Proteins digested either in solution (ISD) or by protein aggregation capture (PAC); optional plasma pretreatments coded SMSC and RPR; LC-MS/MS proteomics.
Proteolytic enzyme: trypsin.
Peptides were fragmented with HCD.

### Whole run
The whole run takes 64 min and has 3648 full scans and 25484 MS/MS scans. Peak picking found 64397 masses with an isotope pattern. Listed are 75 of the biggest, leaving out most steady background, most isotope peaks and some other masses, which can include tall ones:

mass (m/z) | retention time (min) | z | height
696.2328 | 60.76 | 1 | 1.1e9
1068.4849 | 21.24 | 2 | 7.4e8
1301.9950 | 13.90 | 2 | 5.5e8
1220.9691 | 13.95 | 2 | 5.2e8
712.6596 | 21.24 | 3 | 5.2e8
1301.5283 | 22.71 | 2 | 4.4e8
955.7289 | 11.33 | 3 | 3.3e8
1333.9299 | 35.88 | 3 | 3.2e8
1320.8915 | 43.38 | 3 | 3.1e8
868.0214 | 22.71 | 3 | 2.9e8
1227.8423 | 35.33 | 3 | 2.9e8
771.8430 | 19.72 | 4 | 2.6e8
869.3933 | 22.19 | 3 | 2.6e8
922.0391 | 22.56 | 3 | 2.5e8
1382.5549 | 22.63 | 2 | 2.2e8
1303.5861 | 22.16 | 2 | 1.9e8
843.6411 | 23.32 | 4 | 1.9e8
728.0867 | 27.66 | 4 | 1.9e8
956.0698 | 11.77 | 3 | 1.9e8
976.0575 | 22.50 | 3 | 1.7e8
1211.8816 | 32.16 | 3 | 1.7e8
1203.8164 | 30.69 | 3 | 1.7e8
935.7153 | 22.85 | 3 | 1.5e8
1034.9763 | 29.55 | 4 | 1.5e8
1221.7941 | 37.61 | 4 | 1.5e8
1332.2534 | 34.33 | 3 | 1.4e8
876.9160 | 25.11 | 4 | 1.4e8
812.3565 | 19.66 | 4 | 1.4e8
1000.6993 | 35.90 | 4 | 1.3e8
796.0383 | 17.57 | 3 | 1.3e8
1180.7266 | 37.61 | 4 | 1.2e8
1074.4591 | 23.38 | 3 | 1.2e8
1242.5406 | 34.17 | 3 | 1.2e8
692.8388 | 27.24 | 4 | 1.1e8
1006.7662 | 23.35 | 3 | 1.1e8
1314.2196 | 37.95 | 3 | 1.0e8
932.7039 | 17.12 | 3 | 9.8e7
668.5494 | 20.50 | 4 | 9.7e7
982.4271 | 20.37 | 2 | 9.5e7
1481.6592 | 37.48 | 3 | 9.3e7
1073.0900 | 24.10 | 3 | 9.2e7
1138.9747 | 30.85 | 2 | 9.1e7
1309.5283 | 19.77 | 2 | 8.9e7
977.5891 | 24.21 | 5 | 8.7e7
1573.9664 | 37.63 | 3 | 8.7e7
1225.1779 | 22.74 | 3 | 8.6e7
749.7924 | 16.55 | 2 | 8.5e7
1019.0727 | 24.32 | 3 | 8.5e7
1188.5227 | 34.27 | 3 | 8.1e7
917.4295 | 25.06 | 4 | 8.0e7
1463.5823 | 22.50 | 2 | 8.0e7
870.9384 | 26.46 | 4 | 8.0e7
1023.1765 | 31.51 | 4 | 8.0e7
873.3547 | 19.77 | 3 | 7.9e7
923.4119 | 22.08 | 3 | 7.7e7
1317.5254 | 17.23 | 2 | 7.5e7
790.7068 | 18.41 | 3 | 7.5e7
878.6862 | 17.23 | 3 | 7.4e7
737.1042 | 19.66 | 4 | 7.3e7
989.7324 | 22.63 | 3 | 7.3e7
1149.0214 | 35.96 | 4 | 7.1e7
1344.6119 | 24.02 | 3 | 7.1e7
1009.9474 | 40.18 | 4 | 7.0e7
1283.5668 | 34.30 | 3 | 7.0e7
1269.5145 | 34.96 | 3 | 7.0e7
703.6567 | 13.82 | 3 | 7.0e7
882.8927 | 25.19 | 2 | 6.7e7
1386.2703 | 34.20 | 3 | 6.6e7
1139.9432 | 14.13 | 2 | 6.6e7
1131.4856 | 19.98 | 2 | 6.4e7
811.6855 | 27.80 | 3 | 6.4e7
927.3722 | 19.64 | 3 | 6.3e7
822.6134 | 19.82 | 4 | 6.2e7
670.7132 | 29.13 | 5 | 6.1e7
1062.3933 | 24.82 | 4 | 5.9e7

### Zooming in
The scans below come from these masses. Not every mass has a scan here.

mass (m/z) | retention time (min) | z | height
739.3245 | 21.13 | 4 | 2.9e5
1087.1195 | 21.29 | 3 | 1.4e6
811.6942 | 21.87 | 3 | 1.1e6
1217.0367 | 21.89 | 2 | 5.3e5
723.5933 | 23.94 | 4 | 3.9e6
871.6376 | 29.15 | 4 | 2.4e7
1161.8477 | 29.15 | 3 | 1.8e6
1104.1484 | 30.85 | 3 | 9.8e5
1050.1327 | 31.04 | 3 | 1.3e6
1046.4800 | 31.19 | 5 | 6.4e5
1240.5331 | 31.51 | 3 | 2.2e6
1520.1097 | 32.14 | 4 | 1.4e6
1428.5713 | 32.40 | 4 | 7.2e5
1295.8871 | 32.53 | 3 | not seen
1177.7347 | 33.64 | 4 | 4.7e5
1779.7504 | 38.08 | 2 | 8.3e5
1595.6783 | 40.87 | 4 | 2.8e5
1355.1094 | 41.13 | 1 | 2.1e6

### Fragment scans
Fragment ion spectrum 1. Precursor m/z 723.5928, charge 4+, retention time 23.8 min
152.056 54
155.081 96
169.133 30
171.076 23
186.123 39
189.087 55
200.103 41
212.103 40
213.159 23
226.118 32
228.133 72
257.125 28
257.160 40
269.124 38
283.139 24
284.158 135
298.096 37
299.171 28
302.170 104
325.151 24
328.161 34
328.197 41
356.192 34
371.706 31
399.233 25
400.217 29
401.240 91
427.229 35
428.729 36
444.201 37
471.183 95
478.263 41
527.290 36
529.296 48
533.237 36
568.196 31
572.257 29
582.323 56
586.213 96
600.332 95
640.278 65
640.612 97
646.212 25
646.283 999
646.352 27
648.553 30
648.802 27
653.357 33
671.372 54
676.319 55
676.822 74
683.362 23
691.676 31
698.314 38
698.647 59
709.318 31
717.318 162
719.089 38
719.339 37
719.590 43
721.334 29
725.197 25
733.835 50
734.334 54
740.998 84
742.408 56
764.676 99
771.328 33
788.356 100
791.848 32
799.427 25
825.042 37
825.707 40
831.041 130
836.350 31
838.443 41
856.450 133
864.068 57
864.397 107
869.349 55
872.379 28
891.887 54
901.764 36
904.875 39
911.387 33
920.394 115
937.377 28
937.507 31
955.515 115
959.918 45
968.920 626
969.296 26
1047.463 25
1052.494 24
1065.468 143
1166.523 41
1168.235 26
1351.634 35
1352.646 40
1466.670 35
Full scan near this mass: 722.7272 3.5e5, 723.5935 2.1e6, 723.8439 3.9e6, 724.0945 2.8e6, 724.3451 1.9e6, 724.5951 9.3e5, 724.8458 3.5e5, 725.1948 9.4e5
Likeliest peptide: unassigned

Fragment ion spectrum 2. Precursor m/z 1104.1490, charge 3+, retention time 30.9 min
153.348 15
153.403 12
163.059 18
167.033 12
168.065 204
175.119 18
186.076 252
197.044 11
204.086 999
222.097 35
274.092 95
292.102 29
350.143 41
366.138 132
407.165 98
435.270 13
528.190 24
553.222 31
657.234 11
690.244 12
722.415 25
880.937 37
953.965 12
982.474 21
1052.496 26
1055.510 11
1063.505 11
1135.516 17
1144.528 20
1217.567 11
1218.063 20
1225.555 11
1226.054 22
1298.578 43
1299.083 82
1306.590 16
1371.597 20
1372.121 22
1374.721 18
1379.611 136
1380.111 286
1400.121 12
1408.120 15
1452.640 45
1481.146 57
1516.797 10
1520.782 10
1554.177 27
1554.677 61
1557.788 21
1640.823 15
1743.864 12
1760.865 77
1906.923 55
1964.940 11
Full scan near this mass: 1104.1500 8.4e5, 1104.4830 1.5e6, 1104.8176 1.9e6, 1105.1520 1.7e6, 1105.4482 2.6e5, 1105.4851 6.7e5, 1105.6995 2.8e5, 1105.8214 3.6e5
Likeliest peptide: EDKSYNVTSVLFR with an N-glycan of about 1753 Da, composition not settled (highly likely, 90%)
Peak labels:
175.119,y1
435.270,y3
722.415,y6
168.065,oxonium HexNAc-2H2O
186.076,oxonium HexNAc-H2O
204.086,oxonium HexNAc
366.138,oxonium HexHexNAc
528.190,oxonium Hex2HexNAc
880.937,Y1^2
953.965,Y1+Fuc^2
982.474,Y2^2
1055.510,Y2+Fuc^2
1063.505,Y3^2
1144.528,Y4^2
1225.555,Y5^2
1557.788,Y0
1760.865,Y1
1906.923,Y1+Fuc
1226.054,Y5^2+i

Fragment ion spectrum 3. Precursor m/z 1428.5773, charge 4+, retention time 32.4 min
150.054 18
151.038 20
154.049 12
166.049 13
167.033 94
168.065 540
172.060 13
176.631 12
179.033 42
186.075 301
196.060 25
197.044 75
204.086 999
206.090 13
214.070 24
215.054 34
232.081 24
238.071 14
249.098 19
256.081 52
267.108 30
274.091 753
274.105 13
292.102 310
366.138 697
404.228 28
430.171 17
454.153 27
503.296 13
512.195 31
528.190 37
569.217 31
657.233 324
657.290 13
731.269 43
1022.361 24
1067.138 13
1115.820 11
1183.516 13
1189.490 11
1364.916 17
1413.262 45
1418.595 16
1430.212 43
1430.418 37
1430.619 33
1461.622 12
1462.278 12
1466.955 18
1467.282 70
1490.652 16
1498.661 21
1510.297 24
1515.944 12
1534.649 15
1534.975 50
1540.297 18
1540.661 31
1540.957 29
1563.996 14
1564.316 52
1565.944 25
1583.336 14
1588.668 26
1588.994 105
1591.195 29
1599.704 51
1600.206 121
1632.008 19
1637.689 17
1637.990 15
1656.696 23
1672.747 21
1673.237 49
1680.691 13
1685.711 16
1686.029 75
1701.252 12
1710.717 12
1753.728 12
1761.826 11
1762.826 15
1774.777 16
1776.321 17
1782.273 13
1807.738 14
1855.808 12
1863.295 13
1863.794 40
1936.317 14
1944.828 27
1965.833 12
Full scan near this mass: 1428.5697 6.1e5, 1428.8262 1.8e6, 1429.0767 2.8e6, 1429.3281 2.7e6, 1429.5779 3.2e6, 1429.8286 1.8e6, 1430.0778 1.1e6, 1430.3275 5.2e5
Likeliest peptide: EHYN(+2715.96)LSAATC(+57.02)SPGQMC(+57.02)GHYTQVVWAK (highly likely, 90%)
Peak labels:
404.228,y3
503.296,y4
1761.826,y15
267.108,b2
430.171,b3
657.290,b5
249.098,b2-H2O
168.065,oxonium HexNAc-2H2O
186.075,oxonium HexNAc-H2O
204.086,oxonium HexNAc
274.091,oxonium NeuAc-H2O
292.102,oxonium NeuAc
366.138,oxonium HexHexNAc
512.195,oxonium HexHexNAcFuc
528.190,oxonium Hex2HexNAc
657.233,oxonium HexHexNAcNeuAc
1599.704,Y1^2
1701.252,Y2^2
1782.273,Y3^2
1863.295,Y4^2
1600.206,Y1^2+i
1762.826,y15+i
1863.794,Y4^2+i

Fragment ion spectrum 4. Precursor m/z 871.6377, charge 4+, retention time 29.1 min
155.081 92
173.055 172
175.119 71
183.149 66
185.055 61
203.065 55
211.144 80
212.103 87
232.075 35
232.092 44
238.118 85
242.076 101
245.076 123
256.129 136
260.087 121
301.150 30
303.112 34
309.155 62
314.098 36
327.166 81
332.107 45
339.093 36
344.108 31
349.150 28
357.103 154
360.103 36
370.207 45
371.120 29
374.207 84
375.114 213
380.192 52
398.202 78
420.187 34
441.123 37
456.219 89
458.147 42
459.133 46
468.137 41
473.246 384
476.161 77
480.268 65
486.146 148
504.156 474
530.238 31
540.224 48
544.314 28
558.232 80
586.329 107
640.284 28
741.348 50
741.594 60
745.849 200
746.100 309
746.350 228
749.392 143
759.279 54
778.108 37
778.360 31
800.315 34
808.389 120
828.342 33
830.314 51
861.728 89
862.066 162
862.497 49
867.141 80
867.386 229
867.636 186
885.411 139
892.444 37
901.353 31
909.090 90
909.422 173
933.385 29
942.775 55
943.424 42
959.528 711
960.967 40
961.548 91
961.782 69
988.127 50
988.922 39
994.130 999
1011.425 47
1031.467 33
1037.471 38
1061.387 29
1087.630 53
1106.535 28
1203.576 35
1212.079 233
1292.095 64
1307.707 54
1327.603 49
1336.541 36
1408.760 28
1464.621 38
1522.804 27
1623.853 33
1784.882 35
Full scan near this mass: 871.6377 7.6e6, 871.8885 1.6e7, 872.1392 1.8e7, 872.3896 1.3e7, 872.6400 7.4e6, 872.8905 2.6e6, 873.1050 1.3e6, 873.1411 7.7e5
Likeliest peptide: DGSDEPGTAAC(+57.02)PNGSFHC(+57.02)TNTGYKPLYIPSNR (almost certain, 99%)
Peak labels:
175.119,y1
473.246,y4
586.329,y5
749.392,y6
959.528,y8
480.268,y8^2
1087.630,y9
544.314,y9^2
1307.707,y11
1408.760,y12
1522.804,y13
1623.853,y14
892.444,y15^2
960.967,y16^2
1106.535,y19^2
1212.079,y21^2
808.389,y21^3
1292.095,y22^2
861.728,y22^3
1327.603,y23^2
885.411,y23^3
909.090,y24^3
942.775,y25^3
961.782,y26^3
994.130,y27^3
173.055,b2
260.087,b3
375.114,b4
504.156,b5
759.279,b8
830.314,b9
901.353,b10
1061.387,b11
456.219,y4-NH3
1203.576,y21-NH3^2
242.076,b3-H2O
357.103,b4-H2O
486.146,b5-H2O
232.092,a3
476.161,a5
867.141,parent-H2O^4
867.386,parent-NH3^4
155.081,internal-PG
183.149,internal-PL-CO
185.055,internal-SD-H2O
203.065,internal-SD
211.144,internal-PL
212.103,internal-PN
232.075,internal-AC(+57.02)
238.118,internal-PGT-H2O
245.076,internal-DE
256.129,internal-PGT
301.150,internal-GTAA
303.112,internal-AAC(+57.02)
314.098,internal-SDE-H2O
327.166,internal-PGTA
332.107,internal-SDE
374.207,internal-PLY
398.202,internal-PGTAA
558.232,internal-PGTAAC(+57.02)
640.284,internal-PNGSFH
862.066,y22^3+i
867.636,parent-NH3^4+i
909.422,y24^3+i

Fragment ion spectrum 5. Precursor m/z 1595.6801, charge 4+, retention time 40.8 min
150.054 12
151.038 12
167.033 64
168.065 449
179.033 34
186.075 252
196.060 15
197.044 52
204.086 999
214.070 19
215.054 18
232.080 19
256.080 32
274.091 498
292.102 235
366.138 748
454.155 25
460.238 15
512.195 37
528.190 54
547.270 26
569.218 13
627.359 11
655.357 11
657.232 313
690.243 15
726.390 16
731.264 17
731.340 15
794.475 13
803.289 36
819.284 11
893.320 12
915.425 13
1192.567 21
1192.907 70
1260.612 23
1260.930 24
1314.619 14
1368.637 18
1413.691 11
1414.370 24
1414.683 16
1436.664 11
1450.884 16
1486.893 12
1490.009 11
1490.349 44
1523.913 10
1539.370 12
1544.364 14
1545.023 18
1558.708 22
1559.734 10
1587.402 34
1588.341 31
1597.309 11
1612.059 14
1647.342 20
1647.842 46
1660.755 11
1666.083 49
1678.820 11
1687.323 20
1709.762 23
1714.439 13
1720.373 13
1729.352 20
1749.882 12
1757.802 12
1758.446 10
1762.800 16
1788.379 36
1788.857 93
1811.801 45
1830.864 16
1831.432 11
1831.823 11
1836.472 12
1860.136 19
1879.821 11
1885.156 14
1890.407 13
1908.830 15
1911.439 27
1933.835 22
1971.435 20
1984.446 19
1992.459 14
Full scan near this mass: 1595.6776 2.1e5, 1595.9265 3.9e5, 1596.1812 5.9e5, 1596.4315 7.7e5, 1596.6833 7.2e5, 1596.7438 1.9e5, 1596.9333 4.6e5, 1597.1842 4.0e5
Likeliest peptide: not identified

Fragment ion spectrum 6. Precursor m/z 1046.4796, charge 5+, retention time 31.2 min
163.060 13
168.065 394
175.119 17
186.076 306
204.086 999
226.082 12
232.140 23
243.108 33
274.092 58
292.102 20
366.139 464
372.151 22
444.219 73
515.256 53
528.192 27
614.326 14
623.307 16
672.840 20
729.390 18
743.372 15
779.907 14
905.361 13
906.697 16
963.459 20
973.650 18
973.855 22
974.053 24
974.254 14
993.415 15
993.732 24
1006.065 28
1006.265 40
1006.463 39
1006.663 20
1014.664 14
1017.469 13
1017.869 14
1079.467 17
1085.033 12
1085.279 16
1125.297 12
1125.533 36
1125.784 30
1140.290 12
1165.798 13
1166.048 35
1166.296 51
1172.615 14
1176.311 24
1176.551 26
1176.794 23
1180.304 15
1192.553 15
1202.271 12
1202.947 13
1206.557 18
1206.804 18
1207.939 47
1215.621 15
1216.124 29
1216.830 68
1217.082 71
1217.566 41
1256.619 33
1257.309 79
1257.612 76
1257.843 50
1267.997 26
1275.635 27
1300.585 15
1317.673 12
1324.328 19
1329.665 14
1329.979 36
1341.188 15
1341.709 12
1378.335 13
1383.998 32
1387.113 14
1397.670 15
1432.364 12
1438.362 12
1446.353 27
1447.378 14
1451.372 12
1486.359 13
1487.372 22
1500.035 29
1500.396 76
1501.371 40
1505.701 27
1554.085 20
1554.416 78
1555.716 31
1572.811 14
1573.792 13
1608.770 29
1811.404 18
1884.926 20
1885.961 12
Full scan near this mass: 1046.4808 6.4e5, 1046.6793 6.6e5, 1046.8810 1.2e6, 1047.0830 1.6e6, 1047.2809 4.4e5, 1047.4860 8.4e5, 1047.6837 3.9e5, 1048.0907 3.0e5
Likeliest peptide: NQELEDNVHISPNGSIITIVGTRPSNHGTYR plus an N-glycan near 1810 Da; its composition is open (highly likely, 90%)
Peak labels:
175.119,y1
623.307,y11^2
672.840,y12^2
729.390,y13^2
779.907,y14^2
243.108,b2
372.151,b3
1079.467,b9
1192.553,b10
226.082,b2-NH3
168.065,oxonium HexNAc-2H2O
186.076,oxonium HexNAc-H2O
204.086,oxonium HexNAc
366.139,oxonium HexHexNAc
528.192,oxonium Hex2HexNAc
1207.939,Y1^3
1256.619,Y1+Fuc^3
1275.635,Y2^3
1811.404,Y1^2

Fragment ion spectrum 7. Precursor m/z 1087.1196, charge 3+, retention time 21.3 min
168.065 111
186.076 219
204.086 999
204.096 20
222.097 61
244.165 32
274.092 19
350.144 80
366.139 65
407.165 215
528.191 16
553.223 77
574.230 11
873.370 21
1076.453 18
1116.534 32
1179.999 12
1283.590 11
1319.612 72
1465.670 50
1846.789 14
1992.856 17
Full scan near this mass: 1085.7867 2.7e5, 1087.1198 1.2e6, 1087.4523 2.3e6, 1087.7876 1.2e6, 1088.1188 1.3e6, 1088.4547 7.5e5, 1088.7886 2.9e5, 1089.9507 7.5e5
Likeliest peptide: NEC(+57.02)GILADPK, glycosylated (about 2143 Da of glycan, composition uncertain) (highly likely, 90%)
Peak labels:
244.165,y2
574.230,b5
873.370,b8
168.065,oxonium HexNAc-2H2O
186.076,oxonium HexNAc-H2O
204.086,oxonium HexNAc
366.139,oxonium HexHexNAc
528.191,oxonium Hex2HexNAc
1116.534,Y0
1319.612,Y1
1465.670,Y1+Fuc
1846.789,Y4

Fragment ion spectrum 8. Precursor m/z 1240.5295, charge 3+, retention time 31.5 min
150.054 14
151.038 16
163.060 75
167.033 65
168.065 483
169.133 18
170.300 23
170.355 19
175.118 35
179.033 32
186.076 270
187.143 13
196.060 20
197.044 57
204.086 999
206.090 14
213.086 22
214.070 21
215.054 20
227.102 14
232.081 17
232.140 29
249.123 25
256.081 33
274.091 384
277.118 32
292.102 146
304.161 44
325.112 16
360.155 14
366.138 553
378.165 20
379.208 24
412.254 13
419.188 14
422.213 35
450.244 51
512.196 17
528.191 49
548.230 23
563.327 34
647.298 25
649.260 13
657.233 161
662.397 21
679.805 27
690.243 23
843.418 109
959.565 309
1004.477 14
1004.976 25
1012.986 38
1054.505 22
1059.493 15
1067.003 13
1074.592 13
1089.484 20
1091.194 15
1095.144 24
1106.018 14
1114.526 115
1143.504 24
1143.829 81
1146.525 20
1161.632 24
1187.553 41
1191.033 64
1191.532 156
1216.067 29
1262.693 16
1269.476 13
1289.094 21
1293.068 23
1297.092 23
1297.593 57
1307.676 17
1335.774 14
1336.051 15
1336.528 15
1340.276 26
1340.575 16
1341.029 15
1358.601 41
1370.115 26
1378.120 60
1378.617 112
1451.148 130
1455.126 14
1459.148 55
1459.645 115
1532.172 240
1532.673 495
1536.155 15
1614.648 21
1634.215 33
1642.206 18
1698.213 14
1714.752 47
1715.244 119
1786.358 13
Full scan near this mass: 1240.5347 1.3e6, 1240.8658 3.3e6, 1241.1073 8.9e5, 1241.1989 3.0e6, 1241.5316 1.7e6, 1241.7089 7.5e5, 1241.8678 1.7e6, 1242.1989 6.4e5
Likeliest peptide: SSC(+57.02)GKEN(+1694.60)TSDPSLVIAFGR (highly likely, 90%)
Peak labels:
175.118,y1
232.140,y2
379.208,y3
450.244,y4
563.327,y5
662.397,y6
959.565,y9
1074.592,y10
1161.632,y11
649.260,b6
168.065,oxonium HexNAc-2H2O
186.076,oxonium HexNAc-H2O
204.086,oxonium HexNAc
274.091,oxonium NeuAc-H2O
292.102,oxonium NeuAc
366.138,oxonium HexHexNAc
512.196,oxonium HexHexNAcFuc
528.191,oxonium Hex2HexNAc
657.233,oxonium HexHexNAcNeuAc
1012.986,Y0^2
1114.526,Y1^2
1187.553,Y1+Fuc^2
1216.067,Y2^2
1289.094,Y2+Fuc^2
1297.092,Y3^2
1378.120,Y4^2
1459.148,Y5^2
213.086,internal-DP
1297.593,Y3^2+i
1378.617,Y4^2+i
1459.645,Y5^2+i

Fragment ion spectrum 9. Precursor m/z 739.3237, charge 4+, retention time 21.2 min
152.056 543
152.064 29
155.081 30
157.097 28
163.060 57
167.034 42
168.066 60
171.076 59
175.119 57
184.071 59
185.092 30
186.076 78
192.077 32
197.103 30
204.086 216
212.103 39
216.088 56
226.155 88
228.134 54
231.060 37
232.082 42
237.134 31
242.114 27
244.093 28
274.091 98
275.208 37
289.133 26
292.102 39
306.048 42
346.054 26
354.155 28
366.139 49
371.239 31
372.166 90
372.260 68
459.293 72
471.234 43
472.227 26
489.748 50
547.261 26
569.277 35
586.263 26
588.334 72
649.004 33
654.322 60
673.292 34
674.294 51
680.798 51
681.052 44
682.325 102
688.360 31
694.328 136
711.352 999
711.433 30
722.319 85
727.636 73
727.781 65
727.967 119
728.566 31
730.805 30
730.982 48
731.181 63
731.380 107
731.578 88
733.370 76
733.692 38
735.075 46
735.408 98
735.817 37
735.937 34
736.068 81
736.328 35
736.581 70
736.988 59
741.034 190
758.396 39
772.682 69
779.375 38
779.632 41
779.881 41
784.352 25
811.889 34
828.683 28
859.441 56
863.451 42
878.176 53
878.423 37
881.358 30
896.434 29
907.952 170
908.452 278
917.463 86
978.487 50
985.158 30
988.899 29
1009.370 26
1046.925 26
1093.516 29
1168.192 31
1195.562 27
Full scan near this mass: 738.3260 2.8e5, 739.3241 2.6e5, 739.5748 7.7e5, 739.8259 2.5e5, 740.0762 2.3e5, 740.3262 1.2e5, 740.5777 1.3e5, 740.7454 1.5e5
Likeliest peptide: FSHVDSPNSEC(+57.02)KGEDATDDQFESPKK (highly likely, 90%)
Peak labels:
275.208,y2
372.260,y3
459.293,y4
588.334,y5
735.408,y6
978.487,y8
489.748,y8^2
1093.516,y9
547.261,y9^2
828.683,y22^3
680.798,y24^4
372.166,b3
471.234,b4
586.263,b5
673.292,b6
988.899,b18^2
354.155,b3-H2O
681.052,y24^4+i

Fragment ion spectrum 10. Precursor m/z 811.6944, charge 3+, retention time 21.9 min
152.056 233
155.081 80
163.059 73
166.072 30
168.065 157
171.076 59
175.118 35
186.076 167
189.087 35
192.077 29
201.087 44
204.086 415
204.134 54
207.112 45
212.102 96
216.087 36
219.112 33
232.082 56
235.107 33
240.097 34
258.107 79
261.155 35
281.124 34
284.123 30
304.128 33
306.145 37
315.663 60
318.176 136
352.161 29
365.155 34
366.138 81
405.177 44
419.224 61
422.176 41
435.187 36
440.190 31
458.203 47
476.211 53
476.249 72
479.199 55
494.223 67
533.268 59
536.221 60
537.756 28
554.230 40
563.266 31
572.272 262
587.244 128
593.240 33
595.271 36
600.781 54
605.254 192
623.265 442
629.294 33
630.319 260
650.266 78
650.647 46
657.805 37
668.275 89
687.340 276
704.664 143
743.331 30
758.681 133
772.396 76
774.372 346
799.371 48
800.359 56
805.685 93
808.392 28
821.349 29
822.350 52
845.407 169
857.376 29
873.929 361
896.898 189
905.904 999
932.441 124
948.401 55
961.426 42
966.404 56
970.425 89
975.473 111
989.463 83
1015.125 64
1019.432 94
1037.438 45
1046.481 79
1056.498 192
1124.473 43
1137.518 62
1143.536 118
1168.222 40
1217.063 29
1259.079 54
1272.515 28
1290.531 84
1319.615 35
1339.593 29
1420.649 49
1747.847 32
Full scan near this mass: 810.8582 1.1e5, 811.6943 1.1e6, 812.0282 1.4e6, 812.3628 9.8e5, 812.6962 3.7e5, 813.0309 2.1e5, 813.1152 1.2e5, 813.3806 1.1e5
Likeliest peptide: TSSFAEPGGGGGGGGGGPGGSASGPGGTGGGK (almost certain, 99%)
Peak labels:
204.134,y2
261.155,y3
318.176,y4
419.224,y5
476.249,y6
533.268,y7
630.319,y8
315.663,y8^2
687.340,y9
774.372,y10
845.407,y11
932.441,y12
989.463,y13
1046.481,y14
1143.536,y15
572.272,y15^2
600.781,y16^2
629.294,y17^2
657.805,y18^2
743.331,y21^2
800.359,y23^2
857.376,y25^2
905.904,y26^2
970.425,y27^2
189.087,b2
494.223,b5
623.265,b6
948.401,b11
1290.531,b17
563.266,y15-H2O^2
896.898,y26-H2O^2
961.426,y27-H2O^2
171.076,b2-H2O
258.107,b3-H2O
405.177,b4-H2O
476.211,b5-H2O
605.254,b6-H2O
1272.515,b17-H2O
595.271,a6
805.685,parent-H2O^3
155.081,internal-PG
201.087,internal-AE
207.112,internal-SF-CO
212.102,internal-PGG
219.112,internal-FA
235.107,internal-SF
284.123,internal-EPG
306.145,internal-SFA
435.187,internal-SFAE

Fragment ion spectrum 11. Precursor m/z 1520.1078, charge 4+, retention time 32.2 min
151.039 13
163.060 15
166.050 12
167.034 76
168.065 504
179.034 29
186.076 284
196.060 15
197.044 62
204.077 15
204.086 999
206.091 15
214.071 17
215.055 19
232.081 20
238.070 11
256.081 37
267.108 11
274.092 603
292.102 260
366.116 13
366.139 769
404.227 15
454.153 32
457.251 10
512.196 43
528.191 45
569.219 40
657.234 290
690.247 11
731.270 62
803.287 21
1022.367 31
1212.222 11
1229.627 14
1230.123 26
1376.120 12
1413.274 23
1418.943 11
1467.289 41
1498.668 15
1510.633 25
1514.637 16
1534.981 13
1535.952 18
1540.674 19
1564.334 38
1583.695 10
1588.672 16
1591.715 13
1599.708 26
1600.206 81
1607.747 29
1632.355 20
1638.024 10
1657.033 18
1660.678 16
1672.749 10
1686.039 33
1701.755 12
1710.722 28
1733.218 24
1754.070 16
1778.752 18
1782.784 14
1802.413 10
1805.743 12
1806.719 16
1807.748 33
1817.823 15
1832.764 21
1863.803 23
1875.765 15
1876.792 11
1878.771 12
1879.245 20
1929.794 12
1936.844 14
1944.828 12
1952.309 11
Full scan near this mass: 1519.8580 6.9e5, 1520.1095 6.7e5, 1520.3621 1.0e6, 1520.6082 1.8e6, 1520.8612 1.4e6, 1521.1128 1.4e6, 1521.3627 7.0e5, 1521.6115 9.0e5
Likeliest peptide: unidentified

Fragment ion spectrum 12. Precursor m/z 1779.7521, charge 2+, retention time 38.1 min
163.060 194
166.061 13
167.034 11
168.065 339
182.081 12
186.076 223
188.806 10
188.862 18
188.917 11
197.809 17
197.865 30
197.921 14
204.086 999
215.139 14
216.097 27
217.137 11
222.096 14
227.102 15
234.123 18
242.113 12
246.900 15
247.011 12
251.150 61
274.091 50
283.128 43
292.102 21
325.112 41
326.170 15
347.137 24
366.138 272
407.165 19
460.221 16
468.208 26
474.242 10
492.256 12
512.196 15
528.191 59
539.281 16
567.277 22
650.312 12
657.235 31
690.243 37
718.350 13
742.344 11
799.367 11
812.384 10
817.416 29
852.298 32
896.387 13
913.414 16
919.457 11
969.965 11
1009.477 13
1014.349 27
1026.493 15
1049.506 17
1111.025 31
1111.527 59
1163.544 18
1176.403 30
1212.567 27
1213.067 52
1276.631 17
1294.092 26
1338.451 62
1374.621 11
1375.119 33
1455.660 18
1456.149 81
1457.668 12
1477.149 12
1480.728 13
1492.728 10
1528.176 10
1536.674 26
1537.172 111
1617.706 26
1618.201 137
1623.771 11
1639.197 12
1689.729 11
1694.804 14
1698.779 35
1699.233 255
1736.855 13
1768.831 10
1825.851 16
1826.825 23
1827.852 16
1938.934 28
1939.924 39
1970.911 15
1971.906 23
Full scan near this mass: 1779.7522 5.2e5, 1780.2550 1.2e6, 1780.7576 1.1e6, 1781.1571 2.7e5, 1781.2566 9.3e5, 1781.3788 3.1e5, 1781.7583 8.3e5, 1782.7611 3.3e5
Likeliest peptide: unidentified

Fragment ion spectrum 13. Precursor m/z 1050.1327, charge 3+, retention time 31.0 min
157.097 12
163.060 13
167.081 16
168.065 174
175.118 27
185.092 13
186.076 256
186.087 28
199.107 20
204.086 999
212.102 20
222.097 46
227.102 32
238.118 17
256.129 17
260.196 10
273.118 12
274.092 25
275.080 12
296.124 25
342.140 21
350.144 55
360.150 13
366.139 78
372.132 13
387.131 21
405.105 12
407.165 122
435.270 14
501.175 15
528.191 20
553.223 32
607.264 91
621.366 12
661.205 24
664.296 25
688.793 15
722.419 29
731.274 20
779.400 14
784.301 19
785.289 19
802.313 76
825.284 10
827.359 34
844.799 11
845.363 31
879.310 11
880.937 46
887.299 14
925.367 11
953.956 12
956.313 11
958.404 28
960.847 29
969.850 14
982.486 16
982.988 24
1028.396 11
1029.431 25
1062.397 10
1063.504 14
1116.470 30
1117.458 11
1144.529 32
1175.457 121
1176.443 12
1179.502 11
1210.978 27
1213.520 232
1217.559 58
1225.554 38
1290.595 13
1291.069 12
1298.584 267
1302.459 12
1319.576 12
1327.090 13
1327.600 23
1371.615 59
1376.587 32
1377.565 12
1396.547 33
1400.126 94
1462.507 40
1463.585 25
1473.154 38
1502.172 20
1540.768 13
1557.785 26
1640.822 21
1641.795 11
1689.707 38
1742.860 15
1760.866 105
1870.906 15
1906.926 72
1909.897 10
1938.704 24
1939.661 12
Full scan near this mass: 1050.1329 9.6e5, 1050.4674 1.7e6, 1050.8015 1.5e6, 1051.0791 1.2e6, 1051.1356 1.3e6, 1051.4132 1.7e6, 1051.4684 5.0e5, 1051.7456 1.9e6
Likeliest peptide: EDKSYNVTSVLFR, glycosylated (about 1591 Da of glycan, composition uncertain) (highly likely, 90%)
Peak labels:
175.118,y1
435.270,y3
621.366,y5
722.419,y6
360.150,b6-H2O^2
168.065,oxonium HexNAc-2H2O
186.076,oxonium HexNAc-H2O
204.086,oxonium HexNAc
366.139,oxonium HexHexNAc
528.191,oxonium Hex2HexNAc
779.400,Y0^2
880.937,Y1^2
953.956,Y1+Fuc^2
982.486,Y2^2
1063.504,Y3^2
1144.529,Y4^2
1225.554,Y5^2
1557.785,Y0
1760.866,Y1
1906.926,Y1+Fuc
982.988,Y2^2+i

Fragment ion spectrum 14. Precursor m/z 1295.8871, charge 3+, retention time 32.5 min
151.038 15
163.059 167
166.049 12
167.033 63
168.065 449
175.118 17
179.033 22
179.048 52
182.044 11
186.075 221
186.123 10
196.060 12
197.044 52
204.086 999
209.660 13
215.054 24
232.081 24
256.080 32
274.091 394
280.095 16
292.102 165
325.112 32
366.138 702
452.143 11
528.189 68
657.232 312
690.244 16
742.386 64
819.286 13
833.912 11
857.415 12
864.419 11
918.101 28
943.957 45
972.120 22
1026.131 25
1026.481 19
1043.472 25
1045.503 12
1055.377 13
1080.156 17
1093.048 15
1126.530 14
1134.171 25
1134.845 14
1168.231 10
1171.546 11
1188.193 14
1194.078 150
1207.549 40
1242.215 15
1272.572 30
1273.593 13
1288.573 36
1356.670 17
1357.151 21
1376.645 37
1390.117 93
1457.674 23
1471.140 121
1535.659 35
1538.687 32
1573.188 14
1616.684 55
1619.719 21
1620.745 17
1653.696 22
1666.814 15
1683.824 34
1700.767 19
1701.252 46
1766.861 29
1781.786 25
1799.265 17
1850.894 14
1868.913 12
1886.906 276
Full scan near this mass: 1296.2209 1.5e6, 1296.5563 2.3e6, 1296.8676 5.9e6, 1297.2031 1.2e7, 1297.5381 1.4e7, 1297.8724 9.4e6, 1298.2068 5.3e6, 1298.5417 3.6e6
Likeliest peptide: LANLTQGEDQYYLR carrying about 2200 Da of N-glycan of unsettled composition, taking the precursor as the M+2 isotope peak (highly likely, 90%)
Peak labels:
175.118,y1
742.386,y5
857.415,y6
1043.472,y8
1171.546,y9
1272.572,y10
168.065,oxonium HexNAc-2H2O
186.075,oxonium HexNAc-H2O
204.086,oxonium HexNAc
366.138,oxonium HexHexNAc
528.189,oxonium Hex2HexNAc
943.957,Y1^2
1045.503,Y2^2
1126.530,Y3^2
1207.549,Y4^2
1288.573,Y5^2
1683.824,Y0
1886.906,Y1

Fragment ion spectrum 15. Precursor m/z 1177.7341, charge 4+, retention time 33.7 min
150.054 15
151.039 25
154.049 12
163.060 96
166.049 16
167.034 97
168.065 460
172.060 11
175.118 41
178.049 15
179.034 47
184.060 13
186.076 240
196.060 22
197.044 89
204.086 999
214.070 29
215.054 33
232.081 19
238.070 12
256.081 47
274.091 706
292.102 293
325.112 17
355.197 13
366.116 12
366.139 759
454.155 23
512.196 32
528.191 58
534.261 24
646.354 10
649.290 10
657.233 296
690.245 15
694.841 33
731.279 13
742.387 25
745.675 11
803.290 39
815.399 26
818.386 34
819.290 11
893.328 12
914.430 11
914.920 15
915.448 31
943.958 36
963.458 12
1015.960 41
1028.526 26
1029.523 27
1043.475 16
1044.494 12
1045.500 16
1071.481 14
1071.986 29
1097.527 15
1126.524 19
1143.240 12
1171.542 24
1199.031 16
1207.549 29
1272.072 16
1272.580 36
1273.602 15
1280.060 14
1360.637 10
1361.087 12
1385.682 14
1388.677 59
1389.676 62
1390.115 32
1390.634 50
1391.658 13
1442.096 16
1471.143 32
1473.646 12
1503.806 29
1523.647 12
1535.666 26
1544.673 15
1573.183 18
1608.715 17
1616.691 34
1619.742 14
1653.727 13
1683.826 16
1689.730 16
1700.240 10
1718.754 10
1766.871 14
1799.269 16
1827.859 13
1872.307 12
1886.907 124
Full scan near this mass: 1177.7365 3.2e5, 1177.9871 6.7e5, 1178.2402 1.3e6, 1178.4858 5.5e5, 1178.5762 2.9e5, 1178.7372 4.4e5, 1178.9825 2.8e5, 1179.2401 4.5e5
Likeliest peptide: LANLTQGEDQYYLR carrying about 3024 Da of N-glycan of unsettled composition (highly likely, 90%)
Peak labels:
175.118,y1
742.387,y5
1043.475,y8
1171.542,y9
1272.580,y10
1385.682,y11
168.065,oxonium HexNAc-2H2O
186.076,oxonium HexNAc-H2O
204.086,oxonium HexNAc
274.091,oxonium NeuAc-H2O
292.102,oxonium NeuAc
366.139,oxonium HexHexNAc
512.196,oxonium HexHexNAcFuc
528.191,oxonium Hex2HexNAc
657.233,oxonium HexHexNAcNeuAc
943.958,Y1^2
1045.500,Y2^2
1126.524,Y3^2
1207.549,Y4^2
1683.826,Y0
1886.907,Y1

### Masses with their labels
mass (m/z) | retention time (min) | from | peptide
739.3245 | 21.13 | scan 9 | FSHVDSPNSEC(+57.02)KGEDATDDQFESPKK
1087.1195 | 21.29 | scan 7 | NEC(+57.02)GILADPK with an N-glycan of about 2143 Da, composition not settled
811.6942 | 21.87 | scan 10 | TSSFAEPGGGGGGGGGGPGGSASGPGGTGGGK
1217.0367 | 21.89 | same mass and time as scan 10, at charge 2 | TSSFAEPGGGGGGGGGGPGGSASGPGGTGGGK
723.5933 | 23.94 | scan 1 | unknown
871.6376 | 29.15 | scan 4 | DGSDEPGTAAC(+57.02)PNGSFHC(+57.02)TNTGYKPLYIPSNR
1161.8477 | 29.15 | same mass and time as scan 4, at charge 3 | DGSDEPGTAAC(+57.02)PNGSFHC(+57.02)TNTGYKPLYIPSNR
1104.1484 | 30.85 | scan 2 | EDKSYNVTSVLFR carrying about 1753 Da of N-glycan of unsettled composition
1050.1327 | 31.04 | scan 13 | EDKSYNVTSVLFR, glycosylated (about 1591 Da of glycan, composition uncertain)
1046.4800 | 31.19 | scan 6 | NQELEDNVHISPNGSIITIVGTRPSNHGTYR, glycosylated (about 1810 Da of glycan, composition uncertain)
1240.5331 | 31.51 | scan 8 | SSC(+57.02)GKEN(+1694.60)TSDPSLVIAFGR
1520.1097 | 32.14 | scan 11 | unknown
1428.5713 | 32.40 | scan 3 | EHYN(+2715.96)LSAATC(+57.02)SPGQMC(+57.02)GHYTQVVWAK
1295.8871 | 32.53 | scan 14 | LANLTQGEDQYYLR plus an N-glycan near 2200 Da; its composition is open, taking the precursor as the M+2 isotope peak
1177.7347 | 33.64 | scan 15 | LANLTQGEDQYYLR plus an N-glycan near 3024 Da; its composition is open
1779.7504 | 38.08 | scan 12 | unknown
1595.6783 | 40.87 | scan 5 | unknown
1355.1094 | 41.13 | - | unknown